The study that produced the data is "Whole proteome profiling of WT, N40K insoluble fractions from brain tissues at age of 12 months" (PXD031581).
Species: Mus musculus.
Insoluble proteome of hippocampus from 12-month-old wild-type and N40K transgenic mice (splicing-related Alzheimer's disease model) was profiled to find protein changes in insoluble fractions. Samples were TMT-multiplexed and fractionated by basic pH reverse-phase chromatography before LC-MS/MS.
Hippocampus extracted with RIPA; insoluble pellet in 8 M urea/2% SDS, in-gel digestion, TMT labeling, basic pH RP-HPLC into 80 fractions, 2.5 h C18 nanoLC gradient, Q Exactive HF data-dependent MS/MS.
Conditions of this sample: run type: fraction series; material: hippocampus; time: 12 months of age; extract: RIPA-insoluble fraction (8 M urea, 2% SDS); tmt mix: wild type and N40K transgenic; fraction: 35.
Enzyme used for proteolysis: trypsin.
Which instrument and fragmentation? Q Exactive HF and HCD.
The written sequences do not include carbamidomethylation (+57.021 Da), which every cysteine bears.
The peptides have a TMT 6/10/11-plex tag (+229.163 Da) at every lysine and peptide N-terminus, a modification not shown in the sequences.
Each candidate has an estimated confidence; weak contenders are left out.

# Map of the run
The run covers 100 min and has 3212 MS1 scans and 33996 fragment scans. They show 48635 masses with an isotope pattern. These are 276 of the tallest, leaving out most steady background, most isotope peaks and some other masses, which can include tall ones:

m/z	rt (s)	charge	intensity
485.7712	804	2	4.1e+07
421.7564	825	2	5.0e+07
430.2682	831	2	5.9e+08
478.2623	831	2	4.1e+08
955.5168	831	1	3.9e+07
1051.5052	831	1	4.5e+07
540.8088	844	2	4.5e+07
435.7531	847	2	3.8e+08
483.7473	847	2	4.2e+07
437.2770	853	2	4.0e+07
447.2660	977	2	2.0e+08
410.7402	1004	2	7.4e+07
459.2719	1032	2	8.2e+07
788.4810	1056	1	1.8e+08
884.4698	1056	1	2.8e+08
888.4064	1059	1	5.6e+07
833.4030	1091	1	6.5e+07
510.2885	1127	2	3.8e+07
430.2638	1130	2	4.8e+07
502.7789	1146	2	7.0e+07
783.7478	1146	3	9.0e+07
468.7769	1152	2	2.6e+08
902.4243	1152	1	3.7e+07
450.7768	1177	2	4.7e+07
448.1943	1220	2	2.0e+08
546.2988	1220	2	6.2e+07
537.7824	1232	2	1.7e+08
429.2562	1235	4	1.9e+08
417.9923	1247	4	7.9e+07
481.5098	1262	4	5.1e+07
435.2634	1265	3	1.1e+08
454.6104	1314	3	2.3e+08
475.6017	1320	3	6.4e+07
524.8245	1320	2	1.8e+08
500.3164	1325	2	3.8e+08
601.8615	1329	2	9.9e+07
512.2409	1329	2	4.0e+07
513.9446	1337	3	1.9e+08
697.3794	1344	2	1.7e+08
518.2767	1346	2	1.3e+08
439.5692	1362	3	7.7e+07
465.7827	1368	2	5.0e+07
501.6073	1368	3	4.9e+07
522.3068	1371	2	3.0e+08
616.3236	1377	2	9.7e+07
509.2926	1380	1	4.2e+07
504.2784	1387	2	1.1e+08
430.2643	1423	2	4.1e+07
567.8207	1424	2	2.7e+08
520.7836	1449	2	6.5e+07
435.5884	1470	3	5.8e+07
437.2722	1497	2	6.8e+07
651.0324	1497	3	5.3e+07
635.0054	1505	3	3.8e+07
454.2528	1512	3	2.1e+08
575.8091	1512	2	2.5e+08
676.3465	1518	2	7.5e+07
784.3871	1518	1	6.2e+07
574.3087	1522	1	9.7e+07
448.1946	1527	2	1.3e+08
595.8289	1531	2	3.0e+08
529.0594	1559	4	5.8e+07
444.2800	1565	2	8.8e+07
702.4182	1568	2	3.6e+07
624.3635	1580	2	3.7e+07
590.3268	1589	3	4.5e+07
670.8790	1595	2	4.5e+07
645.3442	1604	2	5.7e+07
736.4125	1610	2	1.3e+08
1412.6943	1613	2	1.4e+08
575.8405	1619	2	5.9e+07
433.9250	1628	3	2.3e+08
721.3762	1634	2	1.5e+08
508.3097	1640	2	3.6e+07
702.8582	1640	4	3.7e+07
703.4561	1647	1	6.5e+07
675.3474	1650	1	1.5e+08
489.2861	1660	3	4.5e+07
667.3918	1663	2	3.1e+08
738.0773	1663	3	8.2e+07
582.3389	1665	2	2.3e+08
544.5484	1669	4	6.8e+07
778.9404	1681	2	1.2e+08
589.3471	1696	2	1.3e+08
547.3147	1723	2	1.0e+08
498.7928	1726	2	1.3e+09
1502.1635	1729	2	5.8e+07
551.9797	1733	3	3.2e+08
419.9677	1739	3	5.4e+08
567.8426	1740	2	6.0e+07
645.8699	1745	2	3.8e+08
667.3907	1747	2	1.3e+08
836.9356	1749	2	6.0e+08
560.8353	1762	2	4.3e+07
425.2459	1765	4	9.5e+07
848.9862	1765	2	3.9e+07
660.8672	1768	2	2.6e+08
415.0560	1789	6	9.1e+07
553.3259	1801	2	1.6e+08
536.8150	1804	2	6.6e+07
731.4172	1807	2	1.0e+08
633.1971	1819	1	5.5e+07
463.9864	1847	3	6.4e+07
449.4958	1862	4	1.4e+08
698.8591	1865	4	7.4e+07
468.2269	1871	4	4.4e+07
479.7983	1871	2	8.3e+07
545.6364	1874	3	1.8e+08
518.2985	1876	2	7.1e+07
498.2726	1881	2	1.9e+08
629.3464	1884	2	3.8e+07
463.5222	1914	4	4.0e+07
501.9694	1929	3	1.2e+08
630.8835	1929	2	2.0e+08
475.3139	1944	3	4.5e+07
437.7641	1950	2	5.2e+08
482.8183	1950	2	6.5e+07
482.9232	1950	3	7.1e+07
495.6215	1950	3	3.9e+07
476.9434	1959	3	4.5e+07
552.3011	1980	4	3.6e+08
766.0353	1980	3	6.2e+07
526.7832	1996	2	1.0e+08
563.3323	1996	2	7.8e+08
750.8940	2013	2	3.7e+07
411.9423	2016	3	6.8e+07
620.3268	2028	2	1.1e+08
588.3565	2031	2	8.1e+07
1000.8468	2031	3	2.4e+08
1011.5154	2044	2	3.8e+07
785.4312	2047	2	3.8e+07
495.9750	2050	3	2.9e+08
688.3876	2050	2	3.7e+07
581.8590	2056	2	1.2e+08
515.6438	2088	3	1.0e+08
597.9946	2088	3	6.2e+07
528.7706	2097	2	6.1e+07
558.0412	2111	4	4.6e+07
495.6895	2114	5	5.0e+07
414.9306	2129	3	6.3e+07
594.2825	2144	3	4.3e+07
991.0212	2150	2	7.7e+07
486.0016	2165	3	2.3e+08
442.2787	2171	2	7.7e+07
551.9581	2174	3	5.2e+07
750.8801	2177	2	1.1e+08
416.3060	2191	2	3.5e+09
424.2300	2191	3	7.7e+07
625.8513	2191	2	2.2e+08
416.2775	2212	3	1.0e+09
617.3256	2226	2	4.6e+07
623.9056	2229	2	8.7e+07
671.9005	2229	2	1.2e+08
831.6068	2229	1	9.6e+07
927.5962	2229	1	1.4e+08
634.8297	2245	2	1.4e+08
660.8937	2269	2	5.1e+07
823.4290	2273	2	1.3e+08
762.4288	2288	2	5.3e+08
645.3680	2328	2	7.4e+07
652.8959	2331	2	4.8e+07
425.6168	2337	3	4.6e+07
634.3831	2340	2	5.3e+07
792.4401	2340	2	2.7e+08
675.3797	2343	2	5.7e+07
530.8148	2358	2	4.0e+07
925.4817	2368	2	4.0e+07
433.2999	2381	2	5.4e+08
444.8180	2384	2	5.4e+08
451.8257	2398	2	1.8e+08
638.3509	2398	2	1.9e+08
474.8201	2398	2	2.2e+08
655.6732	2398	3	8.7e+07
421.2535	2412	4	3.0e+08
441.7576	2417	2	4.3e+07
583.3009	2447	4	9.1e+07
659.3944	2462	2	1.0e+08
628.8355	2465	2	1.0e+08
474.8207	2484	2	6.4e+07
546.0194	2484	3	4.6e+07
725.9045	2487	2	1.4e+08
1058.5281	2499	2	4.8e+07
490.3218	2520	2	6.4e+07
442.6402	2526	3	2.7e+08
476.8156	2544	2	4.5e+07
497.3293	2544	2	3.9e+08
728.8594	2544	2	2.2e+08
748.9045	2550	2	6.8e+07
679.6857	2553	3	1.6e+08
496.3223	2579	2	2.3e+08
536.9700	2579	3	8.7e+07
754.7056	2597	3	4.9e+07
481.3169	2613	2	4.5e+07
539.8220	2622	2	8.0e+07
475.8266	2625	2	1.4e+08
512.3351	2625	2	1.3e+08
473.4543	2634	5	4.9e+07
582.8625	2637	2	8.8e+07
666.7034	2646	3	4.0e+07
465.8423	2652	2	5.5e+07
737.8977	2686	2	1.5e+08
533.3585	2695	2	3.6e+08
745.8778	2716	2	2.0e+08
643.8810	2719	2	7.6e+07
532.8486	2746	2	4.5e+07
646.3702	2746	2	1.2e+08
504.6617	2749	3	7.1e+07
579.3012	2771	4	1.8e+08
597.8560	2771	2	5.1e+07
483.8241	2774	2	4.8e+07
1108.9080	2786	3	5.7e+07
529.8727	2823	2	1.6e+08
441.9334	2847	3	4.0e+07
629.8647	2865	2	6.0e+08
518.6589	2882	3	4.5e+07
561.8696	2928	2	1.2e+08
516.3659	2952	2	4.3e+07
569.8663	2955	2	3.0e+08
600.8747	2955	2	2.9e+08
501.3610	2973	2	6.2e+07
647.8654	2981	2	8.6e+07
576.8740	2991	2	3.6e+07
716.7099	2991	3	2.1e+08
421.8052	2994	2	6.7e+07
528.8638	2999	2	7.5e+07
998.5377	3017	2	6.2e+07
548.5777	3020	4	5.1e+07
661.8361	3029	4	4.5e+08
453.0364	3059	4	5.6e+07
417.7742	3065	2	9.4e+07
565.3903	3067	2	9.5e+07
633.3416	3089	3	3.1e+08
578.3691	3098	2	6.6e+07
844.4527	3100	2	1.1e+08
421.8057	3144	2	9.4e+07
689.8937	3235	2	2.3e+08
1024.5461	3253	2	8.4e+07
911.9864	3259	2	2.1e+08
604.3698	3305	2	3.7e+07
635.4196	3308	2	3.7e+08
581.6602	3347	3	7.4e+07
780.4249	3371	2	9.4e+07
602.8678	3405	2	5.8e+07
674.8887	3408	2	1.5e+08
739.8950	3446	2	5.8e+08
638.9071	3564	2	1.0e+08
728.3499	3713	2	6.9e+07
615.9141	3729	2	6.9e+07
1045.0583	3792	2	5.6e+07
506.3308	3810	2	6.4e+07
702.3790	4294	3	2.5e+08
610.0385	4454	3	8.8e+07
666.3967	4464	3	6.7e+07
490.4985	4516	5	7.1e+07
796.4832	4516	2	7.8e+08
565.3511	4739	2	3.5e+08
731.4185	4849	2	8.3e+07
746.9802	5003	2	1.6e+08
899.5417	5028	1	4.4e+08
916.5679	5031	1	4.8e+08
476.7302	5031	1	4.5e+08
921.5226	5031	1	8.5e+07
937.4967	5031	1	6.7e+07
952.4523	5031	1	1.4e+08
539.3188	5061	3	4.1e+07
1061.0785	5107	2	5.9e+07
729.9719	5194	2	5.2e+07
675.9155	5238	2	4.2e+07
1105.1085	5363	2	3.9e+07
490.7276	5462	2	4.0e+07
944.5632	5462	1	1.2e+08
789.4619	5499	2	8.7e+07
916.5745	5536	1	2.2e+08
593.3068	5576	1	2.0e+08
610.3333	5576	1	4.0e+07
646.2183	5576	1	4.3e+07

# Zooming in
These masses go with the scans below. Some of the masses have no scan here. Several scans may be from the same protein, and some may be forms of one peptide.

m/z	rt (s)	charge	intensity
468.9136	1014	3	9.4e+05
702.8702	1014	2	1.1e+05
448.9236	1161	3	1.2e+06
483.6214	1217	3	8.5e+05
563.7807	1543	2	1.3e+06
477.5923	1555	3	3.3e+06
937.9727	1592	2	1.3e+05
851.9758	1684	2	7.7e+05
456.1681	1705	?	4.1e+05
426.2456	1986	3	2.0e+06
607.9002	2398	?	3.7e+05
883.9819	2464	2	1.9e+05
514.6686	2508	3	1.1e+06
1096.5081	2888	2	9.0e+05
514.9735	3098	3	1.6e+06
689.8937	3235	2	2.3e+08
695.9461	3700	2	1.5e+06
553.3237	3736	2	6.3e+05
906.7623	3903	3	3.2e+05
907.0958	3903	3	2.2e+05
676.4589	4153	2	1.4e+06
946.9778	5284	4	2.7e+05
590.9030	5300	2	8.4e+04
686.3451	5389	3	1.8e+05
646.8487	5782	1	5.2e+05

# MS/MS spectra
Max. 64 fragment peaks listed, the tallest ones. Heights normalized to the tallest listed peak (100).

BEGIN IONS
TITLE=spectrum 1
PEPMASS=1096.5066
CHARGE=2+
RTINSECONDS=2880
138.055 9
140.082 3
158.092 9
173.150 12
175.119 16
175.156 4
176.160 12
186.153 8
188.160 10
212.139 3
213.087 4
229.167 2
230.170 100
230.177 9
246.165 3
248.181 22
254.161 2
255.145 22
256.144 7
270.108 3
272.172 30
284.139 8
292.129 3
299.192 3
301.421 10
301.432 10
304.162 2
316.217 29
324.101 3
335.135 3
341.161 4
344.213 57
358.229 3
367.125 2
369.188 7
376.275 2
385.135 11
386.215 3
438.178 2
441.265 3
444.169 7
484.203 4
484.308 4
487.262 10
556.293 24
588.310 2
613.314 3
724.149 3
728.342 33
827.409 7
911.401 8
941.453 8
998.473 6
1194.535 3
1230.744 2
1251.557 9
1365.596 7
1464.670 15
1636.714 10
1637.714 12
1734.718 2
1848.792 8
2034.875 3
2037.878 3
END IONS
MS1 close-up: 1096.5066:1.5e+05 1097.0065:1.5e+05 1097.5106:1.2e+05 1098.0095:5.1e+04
Peak identities: y1 +R (175.119), y2 +P (272.172), y3 +N (386.215), y4 +T (487.262), y5 +T (588.310), y7 +CY (911.401), y9 +PW (1194.535), y10 +G (1251.557), y11 +N (1365.596), y12 +V (1464.670), y14 +GD (1636.714), y16 +PD (1848.792), b1 +N (344.213), b2 +P (441.265), b3 +D (556.293), b4 +G (613.314), b5 +D (728.342), b6 +V (827.409), b7 +N (941.453), b8 +G (998.473), y1-NH3 (158.092), y2-H2O (254.161), y2-NH3 (255.145), y3-NH3 (369.188), y15-NH3 (1734.718), a1 (316.217), int. PD (213.087), int. PW-CO (256.144), int. PDG (270.108), int. PW (284.139), int. CY (324.101), int. GPW (341.161), int. PDGD (385.135), int. PWC (444.169), int. PDGDV (484.203), whole tag (230.170), y14 isotope (1637.714)
Putative peptide: NPDGDVNGPWCYTTNPR
Reliability: confident, 99%

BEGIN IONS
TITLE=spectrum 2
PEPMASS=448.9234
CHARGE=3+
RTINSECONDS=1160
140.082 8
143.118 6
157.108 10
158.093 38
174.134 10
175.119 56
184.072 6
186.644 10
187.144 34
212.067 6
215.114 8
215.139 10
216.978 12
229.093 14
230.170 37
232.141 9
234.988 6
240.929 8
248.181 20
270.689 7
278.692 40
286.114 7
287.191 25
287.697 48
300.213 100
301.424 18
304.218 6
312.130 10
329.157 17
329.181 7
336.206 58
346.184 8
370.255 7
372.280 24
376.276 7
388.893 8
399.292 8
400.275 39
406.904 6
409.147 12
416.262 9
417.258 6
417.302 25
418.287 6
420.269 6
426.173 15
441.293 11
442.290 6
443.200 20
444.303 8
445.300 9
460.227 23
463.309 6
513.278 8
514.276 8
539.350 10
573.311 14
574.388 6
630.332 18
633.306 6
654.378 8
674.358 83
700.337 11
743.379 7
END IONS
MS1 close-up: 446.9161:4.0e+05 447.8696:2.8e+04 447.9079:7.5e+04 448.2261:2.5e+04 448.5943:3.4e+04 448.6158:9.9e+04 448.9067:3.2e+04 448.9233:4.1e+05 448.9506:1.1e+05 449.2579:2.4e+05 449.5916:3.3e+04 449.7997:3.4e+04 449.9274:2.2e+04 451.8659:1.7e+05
Peak identities: y1 +R (175.119), y2 +G (232.141), y3 +N (346.184), y4 +N (460.227), y5 +I (573.311), y6 +T (674.358), b1 +G (287.191), b2 +I (400.275), b3++ +R (278.692), b4++ +D (336.206), y1-H2O (157.108), y1-NH3 (158.093), y2-NH3 (215.114), y3-NH3 (329.157), y4-NH3 (443.200), b3-NH3 (539.350), b4-NH3 (654.378), a2 (372.280), int. TI-CO (187.144), int. TI (215.139), int. NN (229.093), int. NNG (286.114), int. TIN (329.181), whole tag (230.170)
Putative peptide: GIRDTINNGR
Reliability: confident, 99%

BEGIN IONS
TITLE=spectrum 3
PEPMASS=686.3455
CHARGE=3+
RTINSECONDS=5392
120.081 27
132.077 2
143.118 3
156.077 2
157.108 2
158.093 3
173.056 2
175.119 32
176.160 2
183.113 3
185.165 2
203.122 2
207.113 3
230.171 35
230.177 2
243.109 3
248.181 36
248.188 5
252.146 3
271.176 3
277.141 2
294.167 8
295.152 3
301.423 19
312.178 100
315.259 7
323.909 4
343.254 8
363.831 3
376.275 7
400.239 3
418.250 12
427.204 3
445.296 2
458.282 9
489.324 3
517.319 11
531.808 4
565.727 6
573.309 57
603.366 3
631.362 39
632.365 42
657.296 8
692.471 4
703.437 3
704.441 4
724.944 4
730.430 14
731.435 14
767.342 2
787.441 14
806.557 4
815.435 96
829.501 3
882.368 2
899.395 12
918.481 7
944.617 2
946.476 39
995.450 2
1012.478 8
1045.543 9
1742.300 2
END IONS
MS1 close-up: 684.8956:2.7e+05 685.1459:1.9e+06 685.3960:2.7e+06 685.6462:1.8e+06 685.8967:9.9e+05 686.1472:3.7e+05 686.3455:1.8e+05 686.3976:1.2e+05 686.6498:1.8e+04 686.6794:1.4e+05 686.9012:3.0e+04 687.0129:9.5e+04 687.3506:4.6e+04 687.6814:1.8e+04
Peak identities: y1 +R (175.119), y2 +H (312.178), y3 +D (427.204), y5 +TE (657.296), y7 +NQ (899.395), y8 +L (1012.478), b1 +I (343.254), b2 +D (458.282), b3 +D (573.309), b5 +LQ[Deamidated] (815.435), b6 +M (946.476), b7 +V (1045.543), y1-H2O (157.108), y1-NH3 (158.093), y2-H2O (294.167), y2-NH3 (295.152), y6-H2O (767.342), y7-NH3 (882.368), y8-NH3 (995.450), a1 (315.259), a5 (787.441), a6 (918.481), int. NQ (243.109), whole tag (230.171)
Putative peptide: IDDLQ[Deamidated]MVLNQTEDHR
Reliability: confident, 98%

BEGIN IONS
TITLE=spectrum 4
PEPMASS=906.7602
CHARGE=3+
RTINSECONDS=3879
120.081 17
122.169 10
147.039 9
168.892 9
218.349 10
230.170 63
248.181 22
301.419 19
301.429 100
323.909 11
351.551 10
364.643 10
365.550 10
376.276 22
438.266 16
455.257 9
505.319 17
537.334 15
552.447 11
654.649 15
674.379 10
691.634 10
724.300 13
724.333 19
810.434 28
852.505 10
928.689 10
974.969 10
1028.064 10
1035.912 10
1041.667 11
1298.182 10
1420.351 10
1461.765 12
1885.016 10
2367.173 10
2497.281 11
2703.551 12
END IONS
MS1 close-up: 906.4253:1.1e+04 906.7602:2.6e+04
Peak identities: y1 +K (376.276), y2 +E (505.319), y5 +FSL (852.505), b2 +AH (438.266), b3 +V (537.334), b6 +TGD (810.434), imm F (120.081), whole tag (230.170)
Putative peptide: AHVTGDACDTCEDGFFSLEK picked at isotope +1
Reliability: fairly confident, 90%

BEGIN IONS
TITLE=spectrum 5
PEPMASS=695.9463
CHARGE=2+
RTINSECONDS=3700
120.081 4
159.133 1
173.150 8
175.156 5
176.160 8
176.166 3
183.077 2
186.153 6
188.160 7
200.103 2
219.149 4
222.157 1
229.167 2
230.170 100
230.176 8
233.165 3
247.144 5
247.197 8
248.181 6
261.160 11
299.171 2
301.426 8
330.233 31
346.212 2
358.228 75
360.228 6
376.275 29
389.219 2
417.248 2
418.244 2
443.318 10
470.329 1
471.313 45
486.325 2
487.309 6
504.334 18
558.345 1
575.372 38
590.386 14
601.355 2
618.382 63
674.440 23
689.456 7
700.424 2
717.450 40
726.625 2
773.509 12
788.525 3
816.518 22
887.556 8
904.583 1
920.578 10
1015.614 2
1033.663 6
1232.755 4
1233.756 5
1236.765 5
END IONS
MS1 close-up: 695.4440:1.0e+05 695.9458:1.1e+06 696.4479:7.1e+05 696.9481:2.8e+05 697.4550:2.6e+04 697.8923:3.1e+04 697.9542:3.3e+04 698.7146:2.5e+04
Peak identities: y1 +K (376.275), y2 +Q (504.334), y3 +A (575.372), y4 +V (674.440), y5 +V (773.509), y6 +F (920.578), y7 +L (1033.663), b1 +Q (358.228), b2 +L (471.313), b3 +F (618.382), b4 +V (717.450), b5 +V (816.518), b6 +A (887.556), b7 +Q (1015.614), y2-H2O (486.325), y2-NH3 (487.309), y3-NH3 (558.345), b3-NH3 (601.355), b4-NH3 (700.424), a1 (330.233), a2 (443.318), a3 (590.386), a4 (689.456), a5 (788.525), int. AQ (200.103), int. FV-CO (219.149), int. LF-CO (233.165), int. FV (247.144), int. LF (261.160), int. VAQ (299.171), int. FVV (346.212), int. LFV (360.228), int. FVVA (417.248), imm F (120.081), whole tag (230.170)
Putative peptide: QLFVVAQK
Reliability: confident, 99%

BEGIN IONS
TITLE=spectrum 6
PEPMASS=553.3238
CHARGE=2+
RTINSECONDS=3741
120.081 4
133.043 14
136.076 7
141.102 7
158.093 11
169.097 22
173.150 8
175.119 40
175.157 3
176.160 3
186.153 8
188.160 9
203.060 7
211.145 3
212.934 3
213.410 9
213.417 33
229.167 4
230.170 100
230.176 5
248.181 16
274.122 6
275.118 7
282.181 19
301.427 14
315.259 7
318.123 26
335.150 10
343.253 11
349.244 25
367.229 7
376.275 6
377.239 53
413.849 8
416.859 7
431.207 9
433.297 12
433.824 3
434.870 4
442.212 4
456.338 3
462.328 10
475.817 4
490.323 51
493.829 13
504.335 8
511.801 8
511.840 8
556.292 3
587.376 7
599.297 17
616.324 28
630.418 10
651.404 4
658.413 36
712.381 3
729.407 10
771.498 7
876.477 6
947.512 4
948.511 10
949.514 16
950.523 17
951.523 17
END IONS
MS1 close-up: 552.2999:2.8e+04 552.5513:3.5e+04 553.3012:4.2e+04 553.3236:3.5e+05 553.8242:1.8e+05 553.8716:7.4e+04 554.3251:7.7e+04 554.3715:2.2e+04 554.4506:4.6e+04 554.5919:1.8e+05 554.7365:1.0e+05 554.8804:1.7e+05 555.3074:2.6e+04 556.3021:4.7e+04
Peak identities: y1 +R (175.119), y2 +C (335.150), y5 +PAL (616.324), y6 +L (729.407), b1 +F (377.239), b2 +L (490.323), b3 +P (587.376), b4 +A (658.413), b5 +L (771.498), y1-NH3 (158.093), y2-NH3 (318.123), y3-NH3 (431.207), y5-NH3 (599.297), y6-NH3 (712.381), a1 (349.244), a2 (462.328), a4 (630.418), int. PA-CO (141.102), int. PA (169.097), int. LP (211.145), int. LC (274.122), int. LPA (282.181), int. PALC (442.212), imm F (120.081), imm C(cam) (133.043), whole tag (230.170)
Putative peptide: FLPALCR
Reliability: confident, 99%

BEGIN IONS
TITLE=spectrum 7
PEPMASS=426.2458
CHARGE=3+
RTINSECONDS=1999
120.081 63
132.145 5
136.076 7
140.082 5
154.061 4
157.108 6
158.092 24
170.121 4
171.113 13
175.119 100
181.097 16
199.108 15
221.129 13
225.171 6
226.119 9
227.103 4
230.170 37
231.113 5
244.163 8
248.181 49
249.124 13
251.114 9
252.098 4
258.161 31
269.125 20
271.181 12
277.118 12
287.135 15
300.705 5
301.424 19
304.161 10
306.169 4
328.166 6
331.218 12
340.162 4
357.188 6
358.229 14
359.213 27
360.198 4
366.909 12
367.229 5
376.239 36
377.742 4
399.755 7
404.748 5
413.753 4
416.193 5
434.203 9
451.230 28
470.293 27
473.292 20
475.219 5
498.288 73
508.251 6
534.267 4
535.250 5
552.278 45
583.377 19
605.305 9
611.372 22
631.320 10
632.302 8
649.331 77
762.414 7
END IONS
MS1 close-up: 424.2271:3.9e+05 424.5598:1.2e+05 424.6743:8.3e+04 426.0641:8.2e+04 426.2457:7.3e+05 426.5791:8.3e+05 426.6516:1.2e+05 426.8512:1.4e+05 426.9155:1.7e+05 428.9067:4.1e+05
Peak identities: y1 +R (175.119), y2 +E (304.161), y3 +F (451.230), y3++ (226.119), y4 +T (552.278), y5 +P (649.331), y6 +I (762.414), b1 +E (359.213), b2++ +R (258.161), b5++ +IPT (413.753), y1-H2O (157.108), y1-NH3 (158.092), y2-NH3 (287.135), y3-NH3 (434.203), y4-H2O (534.267), y4-NH3 (535.250), y5-H2O (631.320), y5-NH3 (632.302), b2-NH3 (498.288), b3-NH3 (611.372), b5-H2O++ (404.748), a1 (331.218), int. PT-CO (171.113), int. PT-H2O (181.097), int. PT (199.108), int. TF-CO (221.129), int. TF-H2O (231.113), int. TF (249.124), int. FE (277.118), int. PTFE (475.219), imm F (120.081), whole tag (230.170)
Putative peptide: ERIPTFER
Reliability: confident, 99%

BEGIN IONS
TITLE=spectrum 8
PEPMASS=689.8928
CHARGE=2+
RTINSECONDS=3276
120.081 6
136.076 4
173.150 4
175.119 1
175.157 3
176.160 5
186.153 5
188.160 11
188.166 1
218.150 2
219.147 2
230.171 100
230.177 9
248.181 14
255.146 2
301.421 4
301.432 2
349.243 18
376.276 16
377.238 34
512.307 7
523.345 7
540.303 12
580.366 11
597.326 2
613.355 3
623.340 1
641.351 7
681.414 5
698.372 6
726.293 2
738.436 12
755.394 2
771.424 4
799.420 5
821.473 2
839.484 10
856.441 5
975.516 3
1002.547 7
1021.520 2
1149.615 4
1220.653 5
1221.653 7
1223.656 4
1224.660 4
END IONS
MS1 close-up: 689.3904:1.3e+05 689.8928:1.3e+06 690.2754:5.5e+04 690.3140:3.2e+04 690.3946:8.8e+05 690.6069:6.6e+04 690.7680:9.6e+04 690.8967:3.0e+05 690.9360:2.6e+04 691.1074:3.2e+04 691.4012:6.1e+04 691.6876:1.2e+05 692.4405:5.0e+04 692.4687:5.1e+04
Peak identities: y1 +K (376.276), y2 +F (523.345), y3 +G (580.366), y4 +T (681.414), y5 +G (738.436), y6 +T (839.484), y7 +Y (1002.547), b1 +F (377.238), b2 +Y (540.303), b3 +T (641.351), b4 +G (698.372), b5 +T (799.420), b6 +G (856.441), y6-H2O (821.473), b3-H2O (623.340), a1 (349.243), a2 (512.307), a3 (613.355), a5 (771.424), imm F (120.081), imm Y (136.076), whole tag (230.171)
Putative peptide: FYTGTGFK
Reliability: confident, 99%

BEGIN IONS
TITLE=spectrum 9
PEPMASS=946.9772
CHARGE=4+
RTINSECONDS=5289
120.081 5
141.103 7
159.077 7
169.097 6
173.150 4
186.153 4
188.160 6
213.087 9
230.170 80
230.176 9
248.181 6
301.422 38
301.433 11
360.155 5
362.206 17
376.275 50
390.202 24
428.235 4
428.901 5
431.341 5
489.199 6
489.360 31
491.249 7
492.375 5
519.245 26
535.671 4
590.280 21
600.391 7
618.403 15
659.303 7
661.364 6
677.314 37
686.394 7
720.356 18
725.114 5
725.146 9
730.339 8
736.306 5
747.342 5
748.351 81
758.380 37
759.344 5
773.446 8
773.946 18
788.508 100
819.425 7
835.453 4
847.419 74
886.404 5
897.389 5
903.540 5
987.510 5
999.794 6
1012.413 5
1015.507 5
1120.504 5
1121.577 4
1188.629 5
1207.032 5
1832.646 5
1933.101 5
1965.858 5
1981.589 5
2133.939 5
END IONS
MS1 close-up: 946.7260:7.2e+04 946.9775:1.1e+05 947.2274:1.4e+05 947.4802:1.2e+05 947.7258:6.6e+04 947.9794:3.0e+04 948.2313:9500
Peak identities: y1 +K (376.275), y2 +I (489.360), y3 +E (618.403), y5 +GL (788.508), y6 +N[Deamidated] (903.540), y12++ (773.446), b1 +C (390.202), b2 +E (519.245), b3 +A (590.280), b4 +S (677.314), b5 +A (748.351), b6 +V (847.419), b8 +PA (1015.507), y3-H2O (600.391), b4-H2O (659.303), b5-H2O (730.339), a1 (362.206), a2 (491.249), a5 (720.356), a6 (819.425), a8 (987.510), int. PA-CO (141.103), int. AS (159.077), int. PA (169.097), int. PD (213.087), int. PDF (360.155), int. PDFE (489.199), imm F (120.081), whole tag (230.170), y12++ isotope (773.946)
Putative peptide: CEASAVPAPDFEWYRDDTRINSAN[Deamidated]GLEIK picked at isotope +1
Reliability: fairly confident, 90%

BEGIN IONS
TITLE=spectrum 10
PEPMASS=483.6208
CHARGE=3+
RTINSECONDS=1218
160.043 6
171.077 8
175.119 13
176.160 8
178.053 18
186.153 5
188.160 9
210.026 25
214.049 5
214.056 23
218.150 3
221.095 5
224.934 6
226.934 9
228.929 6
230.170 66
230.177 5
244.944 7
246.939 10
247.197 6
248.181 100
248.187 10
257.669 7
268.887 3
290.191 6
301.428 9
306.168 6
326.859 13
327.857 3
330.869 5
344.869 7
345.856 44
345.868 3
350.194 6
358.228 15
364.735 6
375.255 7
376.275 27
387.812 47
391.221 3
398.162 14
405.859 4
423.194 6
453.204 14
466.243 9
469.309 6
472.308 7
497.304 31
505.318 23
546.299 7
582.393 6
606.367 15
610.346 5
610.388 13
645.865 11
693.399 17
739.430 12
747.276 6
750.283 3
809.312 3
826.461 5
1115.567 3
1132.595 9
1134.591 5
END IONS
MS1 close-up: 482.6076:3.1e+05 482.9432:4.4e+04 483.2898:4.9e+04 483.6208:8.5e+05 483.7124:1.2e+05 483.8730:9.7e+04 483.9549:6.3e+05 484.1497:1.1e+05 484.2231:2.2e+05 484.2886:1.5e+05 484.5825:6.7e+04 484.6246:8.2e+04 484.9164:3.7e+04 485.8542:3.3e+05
Peak identities: y1 +K (376.275), y2 +E (505.318), y3 +T (606.367), y4 +S (693.399), b1 +Q (358.228), b2++ +R (257.669), b2-NH3 (497.304), b3-NH3 (610.388), b4-NH3 (739.430), b5-NH3 (826.461), whole tag (230.170)
Putative peptide: QRLESTEK
Reliability: confident, 99%

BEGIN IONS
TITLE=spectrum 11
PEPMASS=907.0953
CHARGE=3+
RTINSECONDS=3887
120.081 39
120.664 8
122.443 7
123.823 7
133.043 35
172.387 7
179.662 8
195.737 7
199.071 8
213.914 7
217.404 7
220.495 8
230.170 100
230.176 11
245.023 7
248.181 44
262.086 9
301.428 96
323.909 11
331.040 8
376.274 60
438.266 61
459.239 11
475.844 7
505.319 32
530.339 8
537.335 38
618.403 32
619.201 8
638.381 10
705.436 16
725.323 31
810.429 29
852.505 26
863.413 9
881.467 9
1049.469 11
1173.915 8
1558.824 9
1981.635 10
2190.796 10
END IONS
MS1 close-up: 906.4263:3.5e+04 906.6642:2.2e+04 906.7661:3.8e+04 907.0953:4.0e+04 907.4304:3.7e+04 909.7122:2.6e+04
Peak identities: y1 +K (376.274), y2 +E (505.319), y3 +L (618.403), y4 +S (705.436), y5 +F (852.505), b2 +AH (438.266), b3 +V (537.335), b4 +T (638.381), b6 +GD (810.429), b7 +A (881.467), int. TC (262.086), imm F (120.081), imm C(cam) (133.043), whole tag (230.170)
Putative peptide: AHVTGDACDTCEDGFFSLEK picked at isotope +2
Reliability: confident, 99%

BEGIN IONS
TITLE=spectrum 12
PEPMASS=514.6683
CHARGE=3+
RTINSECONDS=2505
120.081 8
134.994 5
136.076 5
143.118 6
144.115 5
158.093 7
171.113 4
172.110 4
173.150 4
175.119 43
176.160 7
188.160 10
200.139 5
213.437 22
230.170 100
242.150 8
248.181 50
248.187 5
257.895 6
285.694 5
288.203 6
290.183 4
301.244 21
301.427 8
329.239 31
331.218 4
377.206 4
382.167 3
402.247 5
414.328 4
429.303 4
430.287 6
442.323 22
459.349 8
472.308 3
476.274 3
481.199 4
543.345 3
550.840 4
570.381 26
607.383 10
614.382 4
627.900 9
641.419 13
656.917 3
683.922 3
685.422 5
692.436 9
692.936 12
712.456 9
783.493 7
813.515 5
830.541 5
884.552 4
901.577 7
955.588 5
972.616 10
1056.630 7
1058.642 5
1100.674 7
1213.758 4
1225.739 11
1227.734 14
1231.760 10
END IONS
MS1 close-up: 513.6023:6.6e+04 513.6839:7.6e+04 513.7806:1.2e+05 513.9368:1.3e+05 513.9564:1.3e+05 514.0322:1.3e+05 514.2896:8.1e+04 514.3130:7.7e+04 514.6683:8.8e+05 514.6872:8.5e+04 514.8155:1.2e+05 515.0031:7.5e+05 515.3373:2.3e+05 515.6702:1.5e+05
Peak identities: y1 +R (175.119), y2 +I (288.203), y3 +N (402.247), y5 +AK (830.541), y6 +A (901.577), y7 +A (972.616), y8 +Q (1100.674), y8++ (550.840), y9 +L (1213.758), y9++ (607.383), b1 +V (329.239), b2 +L (442.323), b3 +Q (570.381), b4 +A (641.419), b5 +A (712.456), b6 +A (783.493), b8++ +KN (627.900), y1-NH3 (158.093), y5-NH3 (813.515), y6-NH3 (884.552), y7-NH3 (955.588), a1 (301.244), a2 (414.328), int. AKN (543.345), int. AAKN (614.382), whole tag (230.170)
Putative peptide: VLQAAAKNIR
Reliability: confident, 99%

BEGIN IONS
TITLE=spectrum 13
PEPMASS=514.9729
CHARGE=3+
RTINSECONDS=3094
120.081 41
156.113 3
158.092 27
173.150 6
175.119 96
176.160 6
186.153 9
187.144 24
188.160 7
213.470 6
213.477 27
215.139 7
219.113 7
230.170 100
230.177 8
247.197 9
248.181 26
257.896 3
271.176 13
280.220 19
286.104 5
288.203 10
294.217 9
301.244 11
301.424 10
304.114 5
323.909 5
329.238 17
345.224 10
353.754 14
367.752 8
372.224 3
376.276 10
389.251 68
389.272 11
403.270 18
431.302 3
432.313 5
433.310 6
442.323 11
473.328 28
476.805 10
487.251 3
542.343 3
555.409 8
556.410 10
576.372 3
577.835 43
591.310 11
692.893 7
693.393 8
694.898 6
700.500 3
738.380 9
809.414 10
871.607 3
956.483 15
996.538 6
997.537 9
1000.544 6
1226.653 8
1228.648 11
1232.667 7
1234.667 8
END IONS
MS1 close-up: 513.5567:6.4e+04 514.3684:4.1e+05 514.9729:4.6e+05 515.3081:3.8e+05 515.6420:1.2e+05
Peak identities: y1 +R (175.119), y2 +L (288.203), y3 +T (389.251), y5 +SD (591.310), y6 +F (738.380), y7 +A (809.414), y8 +F (956.483), b1++ +K (294.217), b2++ +F (367.752), b3++ +A (403.270), b4++ +F (476.805), b6++ +SD (577.835), y1-NH3 (158.092), y2-NH3 (271.176), y3-NH3 (372.224), y4-NH3 (487.251), int. TL-CO (187.144), int. TL (215.139), int. FA (219.113), int. SDT-H2O (286.104), int. SDT (304.114), imm F (120.081), whole tag (230.170)
Putative peptide: KFAFSDTLR
Reliability: confident, 99%

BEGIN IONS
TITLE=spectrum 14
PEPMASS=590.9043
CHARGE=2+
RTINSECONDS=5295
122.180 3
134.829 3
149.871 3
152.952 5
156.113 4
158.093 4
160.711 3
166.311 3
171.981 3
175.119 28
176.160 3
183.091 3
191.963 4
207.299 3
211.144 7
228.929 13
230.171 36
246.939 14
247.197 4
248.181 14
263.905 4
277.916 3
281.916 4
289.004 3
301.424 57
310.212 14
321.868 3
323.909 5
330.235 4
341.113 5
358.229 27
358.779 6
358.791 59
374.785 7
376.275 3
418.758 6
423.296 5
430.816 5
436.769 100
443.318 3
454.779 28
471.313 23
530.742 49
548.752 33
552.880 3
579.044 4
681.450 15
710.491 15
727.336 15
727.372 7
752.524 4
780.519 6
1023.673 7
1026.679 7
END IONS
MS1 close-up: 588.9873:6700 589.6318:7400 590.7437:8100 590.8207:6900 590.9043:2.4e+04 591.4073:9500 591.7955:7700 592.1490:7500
Peak identities: y1 +R (175.119), y6 (710.491), b1 +Q (358.229), b2 +L (471.313), b4 +PL (681.450), b5 +V (780.519), y1-NH3 (158.093), a1 (330.235), a2 (443.318), a5 (752.524), whole tag (230.171)
Putative peptide: QLPLVLLR
Reliability: leaning, 70%

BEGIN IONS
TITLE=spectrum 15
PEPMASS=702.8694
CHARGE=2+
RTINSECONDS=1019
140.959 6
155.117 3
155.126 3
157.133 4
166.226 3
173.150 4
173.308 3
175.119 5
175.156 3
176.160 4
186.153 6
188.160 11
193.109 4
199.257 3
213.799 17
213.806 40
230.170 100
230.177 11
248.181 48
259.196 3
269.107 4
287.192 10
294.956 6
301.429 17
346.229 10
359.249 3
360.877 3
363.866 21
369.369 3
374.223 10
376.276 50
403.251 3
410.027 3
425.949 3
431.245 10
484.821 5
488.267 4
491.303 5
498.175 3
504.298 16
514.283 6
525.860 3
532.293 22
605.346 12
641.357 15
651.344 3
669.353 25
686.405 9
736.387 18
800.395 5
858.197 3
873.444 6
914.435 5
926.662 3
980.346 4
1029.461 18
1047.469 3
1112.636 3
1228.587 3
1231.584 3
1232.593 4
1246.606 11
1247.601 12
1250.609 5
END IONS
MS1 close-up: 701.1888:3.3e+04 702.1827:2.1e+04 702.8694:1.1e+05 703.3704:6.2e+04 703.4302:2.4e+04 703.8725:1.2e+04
Peak identities: y1 +K (376.276), y2 +D (491.303), y3 +N (605.346), y4 +M (736.387), y5 +H (873.444), b1 +G (287.192), b2 +S (374.223), b3 +G (431.245), b4 +T (532.293), b5 +H (669.353), b6 +M (800.395), b7 +N (914.435), b8 +D (1029.461), y1-NH3 (359.249), b4-H2O (514.283), b5-H2O (651.344), a1 (259.196), a2 (346.229), a3 (403.251), a4 (504.298), a5 (641.357), int. HMND (498.175), whole tag (230.170)
Putative peptide: GSGTHMNDK
Reliability: confident, 99%

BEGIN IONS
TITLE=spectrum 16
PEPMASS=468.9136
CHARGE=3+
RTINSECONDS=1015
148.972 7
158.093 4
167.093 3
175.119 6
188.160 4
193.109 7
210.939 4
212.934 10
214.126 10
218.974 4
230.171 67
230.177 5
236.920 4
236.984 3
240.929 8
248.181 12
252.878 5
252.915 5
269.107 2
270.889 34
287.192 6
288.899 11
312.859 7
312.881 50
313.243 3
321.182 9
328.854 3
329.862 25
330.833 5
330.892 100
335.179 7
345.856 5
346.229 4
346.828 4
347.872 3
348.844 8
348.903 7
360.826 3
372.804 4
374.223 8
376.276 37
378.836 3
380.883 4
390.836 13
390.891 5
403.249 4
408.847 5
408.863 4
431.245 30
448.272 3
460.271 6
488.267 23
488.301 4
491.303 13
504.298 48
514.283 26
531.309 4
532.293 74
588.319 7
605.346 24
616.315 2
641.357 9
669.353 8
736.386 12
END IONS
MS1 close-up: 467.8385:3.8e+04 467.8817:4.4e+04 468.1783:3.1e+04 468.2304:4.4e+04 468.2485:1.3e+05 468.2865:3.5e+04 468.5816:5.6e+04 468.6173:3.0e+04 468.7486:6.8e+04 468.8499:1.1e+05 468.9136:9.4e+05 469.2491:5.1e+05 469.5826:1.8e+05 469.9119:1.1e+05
Same neutral mass as scan 15, in a different charge state and at about the same time. Recurring here: scan 15's b2, b3, b4, b5, y1, y2, y3 and y4.
Peak identities: y1 +K (376.276), y2 +D (491.303), y3 +N (605.346), y4 +M (736.386), b1 +G (287.192), b2 +S (374.223), b3 +G (431.245), b4 +T (532.293), b5 +H (669.353), b5++ (335.179), y3-NH3 (588.319), b4-H2O (514.283), a2 (346.229), a3 (403.249), a4 (504.298), a5 (641.357), whole tag (230.171)
Putative peptide: GSGTHMNDK
Reliability: fairly confident, 90%

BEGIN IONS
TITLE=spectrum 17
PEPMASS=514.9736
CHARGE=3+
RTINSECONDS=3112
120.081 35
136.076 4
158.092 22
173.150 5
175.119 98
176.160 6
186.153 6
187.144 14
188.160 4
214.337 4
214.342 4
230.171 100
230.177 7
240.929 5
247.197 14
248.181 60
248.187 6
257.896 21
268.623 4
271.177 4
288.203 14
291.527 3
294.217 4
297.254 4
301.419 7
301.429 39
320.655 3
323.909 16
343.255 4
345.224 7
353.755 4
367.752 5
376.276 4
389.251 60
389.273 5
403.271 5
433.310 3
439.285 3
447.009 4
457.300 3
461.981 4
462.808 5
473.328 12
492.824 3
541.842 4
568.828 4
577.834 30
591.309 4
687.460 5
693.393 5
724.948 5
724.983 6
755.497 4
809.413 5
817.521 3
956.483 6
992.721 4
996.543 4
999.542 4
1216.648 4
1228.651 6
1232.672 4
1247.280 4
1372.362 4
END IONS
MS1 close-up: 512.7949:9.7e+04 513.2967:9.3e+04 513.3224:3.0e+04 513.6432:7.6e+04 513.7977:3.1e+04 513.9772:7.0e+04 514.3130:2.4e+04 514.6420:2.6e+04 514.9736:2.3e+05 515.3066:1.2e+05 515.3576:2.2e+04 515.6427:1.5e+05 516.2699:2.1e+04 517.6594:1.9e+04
The same precursor as scan 13 and at about the same time. The peaks in common include scan 13's b3++, b6++, y1, y2, y3, y5, y7 and y8.
Peak identities: y1 +R (175.119), y2 +L (288.203), y3 +T (389.251), y5 +SD (591.309), y7 +AF (809.413), y8 +F (956.483), b1++ +K (294.217), b2++ +F (367.752), b3++ +A (403.271), b6++ +FSD (577.834), y1-NH3 (158.092), y2-NH3 (271.177), b6-H2O++ (568.828), imm F (120.081), whole tag (230.171)
Putative peptide: KFAFSDTLR
Reliability: confident, 99%

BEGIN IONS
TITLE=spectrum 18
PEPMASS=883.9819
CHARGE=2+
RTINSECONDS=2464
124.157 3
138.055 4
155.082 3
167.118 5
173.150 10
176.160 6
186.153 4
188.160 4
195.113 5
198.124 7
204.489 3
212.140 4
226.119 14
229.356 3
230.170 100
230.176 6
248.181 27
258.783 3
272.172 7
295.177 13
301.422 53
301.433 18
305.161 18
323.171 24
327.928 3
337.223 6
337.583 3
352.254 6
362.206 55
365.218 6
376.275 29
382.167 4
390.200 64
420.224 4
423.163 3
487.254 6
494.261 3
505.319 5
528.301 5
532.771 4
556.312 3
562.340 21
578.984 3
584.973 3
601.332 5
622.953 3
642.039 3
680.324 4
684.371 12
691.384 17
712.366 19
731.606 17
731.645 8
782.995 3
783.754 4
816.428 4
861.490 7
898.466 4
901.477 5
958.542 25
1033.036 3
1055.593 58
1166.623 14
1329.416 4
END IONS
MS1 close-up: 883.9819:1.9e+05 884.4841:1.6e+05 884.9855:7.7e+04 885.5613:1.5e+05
Peak identities: y1 +K (376.275), y2 +E (505.319), y3 +G (562.340), y4 +E (691.384), y6 +GI (861.490), y7 +P (958.542), y8 +P (1055.593), y8++ (528.301), b1 +C (390.200), b2 +P (487.254), b4 +PQ (712.366), y9-NH3 (1166.623), a1 (362.206), a3 (556.312), a4 (684.371), int. PG (155.082), int. PP-CO (167.118), int. PP (195.113), int. PQ-CO (198.124), int. PQ (226.119), int. PPQ (323.171), int. PPGI (365.218), int. PPQP (420.224), int. PPGIE (494.261), whole tag (230.170)
Putative peptide: CPPQPPGIEGEK
Reliability: confident, 99%

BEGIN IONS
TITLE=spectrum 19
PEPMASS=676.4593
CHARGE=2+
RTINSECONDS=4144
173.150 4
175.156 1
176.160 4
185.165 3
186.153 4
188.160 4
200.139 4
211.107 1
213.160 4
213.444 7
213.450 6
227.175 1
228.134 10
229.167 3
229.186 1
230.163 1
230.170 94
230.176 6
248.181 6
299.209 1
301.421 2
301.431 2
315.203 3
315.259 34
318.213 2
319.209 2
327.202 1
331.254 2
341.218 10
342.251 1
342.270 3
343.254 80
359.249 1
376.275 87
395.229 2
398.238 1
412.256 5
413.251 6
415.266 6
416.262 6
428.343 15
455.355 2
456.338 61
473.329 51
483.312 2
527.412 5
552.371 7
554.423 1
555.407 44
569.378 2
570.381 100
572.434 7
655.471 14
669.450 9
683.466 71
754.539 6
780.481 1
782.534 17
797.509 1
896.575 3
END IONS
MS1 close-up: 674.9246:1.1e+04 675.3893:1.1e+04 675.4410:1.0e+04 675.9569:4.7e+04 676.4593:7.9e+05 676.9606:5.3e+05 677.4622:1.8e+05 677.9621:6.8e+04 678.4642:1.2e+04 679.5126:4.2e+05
Peak identities: y1 +K (376.275), y2 +P (473.329), y3 +P (570.381), y4 +V (669.450), y5 +Q (797.509), y6 +V (896.575), b1 +L (343.254), b2 +I (456.338), b3 +V (555.407), b4 +Q (683.466), b5 +V (782.534), y1-NH3 (359.249), y3-H2O (552.371), y5-NH3 (780.481), a1 (315.259), a2 (428.343), a3 (527.412), a4 (655.471), a5 (754.539), int. IV-CO (185.165), int. VQ-CO (200.139), int. IV (213.160), int. VQ (228.134), int. VQV (327.202), int. IVQ (341.218), whole tag (230.170)
Putative peptide: LIVQVPPK
Reliability: confident, 99%

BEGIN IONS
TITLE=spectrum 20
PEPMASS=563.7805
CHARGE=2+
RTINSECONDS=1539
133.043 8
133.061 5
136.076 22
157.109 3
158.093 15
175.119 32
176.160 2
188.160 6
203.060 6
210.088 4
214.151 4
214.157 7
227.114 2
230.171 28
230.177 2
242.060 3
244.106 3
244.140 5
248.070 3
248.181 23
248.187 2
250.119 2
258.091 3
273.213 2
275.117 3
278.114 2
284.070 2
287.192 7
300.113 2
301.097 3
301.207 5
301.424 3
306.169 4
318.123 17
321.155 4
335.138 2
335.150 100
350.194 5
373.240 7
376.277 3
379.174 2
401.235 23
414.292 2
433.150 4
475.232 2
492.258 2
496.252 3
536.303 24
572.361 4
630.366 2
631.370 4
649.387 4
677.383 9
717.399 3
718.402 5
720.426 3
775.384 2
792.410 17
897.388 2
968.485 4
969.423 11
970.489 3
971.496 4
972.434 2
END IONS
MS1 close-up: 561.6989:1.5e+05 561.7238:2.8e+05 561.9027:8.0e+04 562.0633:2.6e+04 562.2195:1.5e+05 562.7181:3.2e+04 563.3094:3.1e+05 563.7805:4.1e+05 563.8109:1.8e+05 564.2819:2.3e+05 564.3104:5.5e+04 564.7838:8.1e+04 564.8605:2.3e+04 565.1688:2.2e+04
Peak identities: y1 +R (175.119), y2 +C (335.150), b1 +G (287.192), b2 +N (401.235), b4 +YL (677.383), b5 +D (792.410), y1-H2O (157.109), y1-NH3 (158.093), y2-NH3 (318.123), y3-NH3 (433.150), b5-NH3 (775.384), a2 (373.240), a3 (536.303), a4 (649.387), int. NY-CO (250.119), int. NY (278.114), imm C(cam) (133.043), imm Y (136.076), whole tag (230.171)
Putative peptide: GNYLDCR
Reliability: fairly confident, 95%

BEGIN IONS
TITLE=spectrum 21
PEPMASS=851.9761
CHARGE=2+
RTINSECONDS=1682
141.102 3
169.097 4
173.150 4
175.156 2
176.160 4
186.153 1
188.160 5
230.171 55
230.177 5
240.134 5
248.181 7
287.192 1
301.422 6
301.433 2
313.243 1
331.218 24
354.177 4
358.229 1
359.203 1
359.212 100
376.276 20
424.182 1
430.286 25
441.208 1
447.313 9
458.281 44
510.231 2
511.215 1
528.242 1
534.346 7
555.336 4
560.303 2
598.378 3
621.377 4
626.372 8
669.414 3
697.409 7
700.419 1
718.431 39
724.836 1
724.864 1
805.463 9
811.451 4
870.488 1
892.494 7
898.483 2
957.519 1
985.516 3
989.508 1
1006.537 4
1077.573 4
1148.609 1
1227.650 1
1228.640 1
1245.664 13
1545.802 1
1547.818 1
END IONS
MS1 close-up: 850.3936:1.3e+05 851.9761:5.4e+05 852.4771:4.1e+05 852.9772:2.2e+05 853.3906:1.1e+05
Peak identities: y1 +K (376.276), y2 +A (447.313), y3 +S (534.346), y4 +S (621.377), y5 +P (718.431), y6 +S (805.463), y7 +S (892.494), y8 +N (1006.537), y9 +A (1077.573), y10 +A (1148.609), y11 +P (1245.664), b1 +E (359.212), b2 +V (458.281), b3 +P (555.336), b4 +A (626.372), b5 +A (697.409), b6 +N (811.451), b7 +S (898.483), b8 +S (985.516), y5-H2O (700.419), y8-NH3 (989.508), y11-H2O (1227.650), y11-NH3 (1228.640), a1 (331.218), a2 (430.286), a4 (598.378), a5 (669.414), a7 (870.488), a8 (957.519), int. PA-CO (141.102), int. PA (169.097), int. PAA (240.134), int. PAAN (354.177), int. PAANS (441.208), int. PAANSS (528.242), whole tag (230.171)
Putative peptide: EVPAANSSPSSAK
Reliability: confident, 99%

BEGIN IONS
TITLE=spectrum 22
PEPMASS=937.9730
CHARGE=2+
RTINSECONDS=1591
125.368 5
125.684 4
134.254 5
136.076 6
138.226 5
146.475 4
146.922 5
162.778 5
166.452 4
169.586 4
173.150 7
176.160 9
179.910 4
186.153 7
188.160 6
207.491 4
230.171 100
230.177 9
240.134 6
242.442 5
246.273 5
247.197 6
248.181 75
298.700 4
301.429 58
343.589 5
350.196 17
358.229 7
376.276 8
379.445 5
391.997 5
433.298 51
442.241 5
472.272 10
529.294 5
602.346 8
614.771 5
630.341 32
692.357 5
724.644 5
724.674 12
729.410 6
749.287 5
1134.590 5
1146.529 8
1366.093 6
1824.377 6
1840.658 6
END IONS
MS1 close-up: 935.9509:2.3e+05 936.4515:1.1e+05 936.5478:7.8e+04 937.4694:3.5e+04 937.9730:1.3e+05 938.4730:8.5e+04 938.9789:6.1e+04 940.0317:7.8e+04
Peak identities: y1 +K (376.276), y2 +G (433.298), y8 (1146.529), b1 +Q (358.229), b2 +N (472.272), b3 +G (529.294), b4 +T (630.341), b5 +V (729.410), a4 (602.346), imm Y (136.076), whole tag (230.171)
Putative peptide: QNGTVYTCSSDGK
Reliability: confident, 99%

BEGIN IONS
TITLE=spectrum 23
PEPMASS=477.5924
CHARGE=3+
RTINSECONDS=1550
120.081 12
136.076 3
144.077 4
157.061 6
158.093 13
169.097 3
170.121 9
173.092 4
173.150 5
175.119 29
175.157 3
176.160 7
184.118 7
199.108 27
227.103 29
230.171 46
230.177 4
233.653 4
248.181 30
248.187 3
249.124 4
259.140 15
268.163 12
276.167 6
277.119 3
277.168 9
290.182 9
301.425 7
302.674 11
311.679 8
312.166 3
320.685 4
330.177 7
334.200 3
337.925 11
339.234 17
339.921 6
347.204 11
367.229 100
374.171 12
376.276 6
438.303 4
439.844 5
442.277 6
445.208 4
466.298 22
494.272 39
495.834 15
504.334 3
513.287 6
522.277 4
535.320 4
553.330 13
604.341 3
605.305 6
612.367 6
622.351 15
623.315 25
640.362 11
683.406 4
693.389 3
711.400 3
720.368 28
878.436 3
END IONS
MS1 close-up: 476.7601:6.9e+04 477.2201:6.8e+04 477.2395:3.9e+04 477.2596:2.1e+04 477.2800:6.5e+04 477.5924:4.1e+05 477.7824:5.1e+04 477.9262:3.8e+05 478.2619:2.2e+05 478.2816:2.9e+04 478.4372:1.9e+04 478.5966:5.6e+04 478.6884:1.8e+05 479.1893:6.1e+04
Peak identities: y1 +R (175.119), y2 +T (276.167), y3 +A (347.204), y4 +F (494.272), y5 +E (623.315), y6 +P (720.368), y8 +SA (878.436), b1 +H (367.229), b1++ (184.118), b2 +V (466.298), b2++ (233.653), b3 +S (553.330), b3++ (277.168), b4 +S (640.362), b4++ (320.685), b5 +A (711.400), y1-NH3 (158.093), y2-NH3 (259.140), y3-NH3 (330.177), y5-H2O (605.305), b3-H2O (535.320), b3-H2O++ (268.163), b4-H2O (622.351), b4-H2O++ (311.679), b5-H2O (693.389), a1 (339.234), a2 (438.303), a4 (612.367), a5 (683.406), int. AP (169.097), int. AT (173.092), int. PE-CO (199.108), int. PE (227.103), int. EF-CO (249.124), int. EF (277.119), int. PEF (374.171), int. APEF (445.208), imm F (120.081), whole tag (230.171)
Putative peptide: HVSSAPEFATR
Reliability: confident, 99%

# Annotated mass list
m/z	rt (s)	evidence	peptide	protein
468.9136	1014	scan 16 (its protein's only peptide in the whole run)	GSGTHMNDK	Bsg (rests on one peptide)
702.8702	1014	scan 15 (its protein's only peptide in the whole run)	GSGTHMNDK	Bsg (rests on one peptide)
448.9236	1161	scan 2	GIRDTINNGR	Lama3
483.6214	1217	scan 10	QRLESTEK	Mast4
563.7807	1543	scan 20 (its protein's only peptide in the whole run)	GNYLDCR	Prss23 (rests on one peptide)
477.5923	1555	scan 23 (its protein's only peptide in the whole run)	HVSSAPEFATR	Slc25a51 (rests on one peptide)
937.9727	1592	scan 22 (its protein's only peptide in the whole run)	QNGTVYTCSSDGK	Gtf3c4 (rests on one peptide)
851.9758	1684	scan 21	EVPAANSSPSSAK	Mast4
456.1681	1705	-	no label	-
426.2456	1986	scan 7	ERIPTFER	Atp6v0a1
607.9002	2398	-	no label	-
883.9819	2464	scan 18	CPPQPPGIEGEK	Mast4
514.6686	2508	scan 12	VLQAAAKNIR	Atp6v0a1
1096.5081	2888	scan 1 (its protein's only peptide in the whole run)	NPDGDVNGPWCYTTNPR	Plg (rests on one peptide)
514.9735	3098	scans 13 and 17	KFAFSDTLR	Lama3
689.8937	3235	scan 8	FYTGTGFK	Atp6v0a1
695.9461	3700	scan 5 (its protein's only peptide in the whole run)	QLFVVAQK	Utp11 (rests on one peptide)
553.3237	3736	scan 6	FLPALCR	Rpl7a
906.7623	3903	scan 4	AHVTGDACDTCEDGFFSLEK picked at isotope +1	Lama3
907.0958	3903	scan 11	AHVTGDACDTCEDGFFSLEK picked at isotope +2	Lama3
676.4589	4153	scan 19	LIVQVPPK	Lsamp
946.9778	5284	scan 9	CEASAVPAPDFEWYRDDTRINSAN[Deamidated]GLEIK picked at isotope +1	Lsamp
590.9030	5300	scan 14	QLPLVLLR (uncertain)	Lsamp, if the peptide is right
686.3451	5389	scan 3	IDDLQ[Deamidated]MVLNQTEDHR	Atp6v0a1
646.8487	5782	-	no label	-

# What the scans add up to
- Scans 2, 4, 11, 13 and 17: 3 peptides of Laminin subunit alpha-3 (Lama3, Q61789). These scans cover residues 239-247, 653-672 and 2665-2674 of its 3330 residues.
- Scans 3, 7, 8 and 12: 4 peptides of V-type proton ATPase 116 kDa subunit a 1 (Atp6v0a1, Q9Z1G4). These scans cover residues 185-192, 272-286, 289-298 and 816-823 of its 839 residues.
- Scans 9 and 19: 2 peptides of Limbic system-associated membrane protein (Lsamp, Q8BLK3). These scans cover residues 126-133 and 239-267 of its 341 residues. Scan 14 may belong here too.
- Scans 10, 18 and 21: 3 peptides of Microtubule-associated serine/threonine-protein kinase 4 (Mast4, Q811L6). These scans cover residues 1067-1074, 2080-2091 and 2471-2483 of its 2618 residues.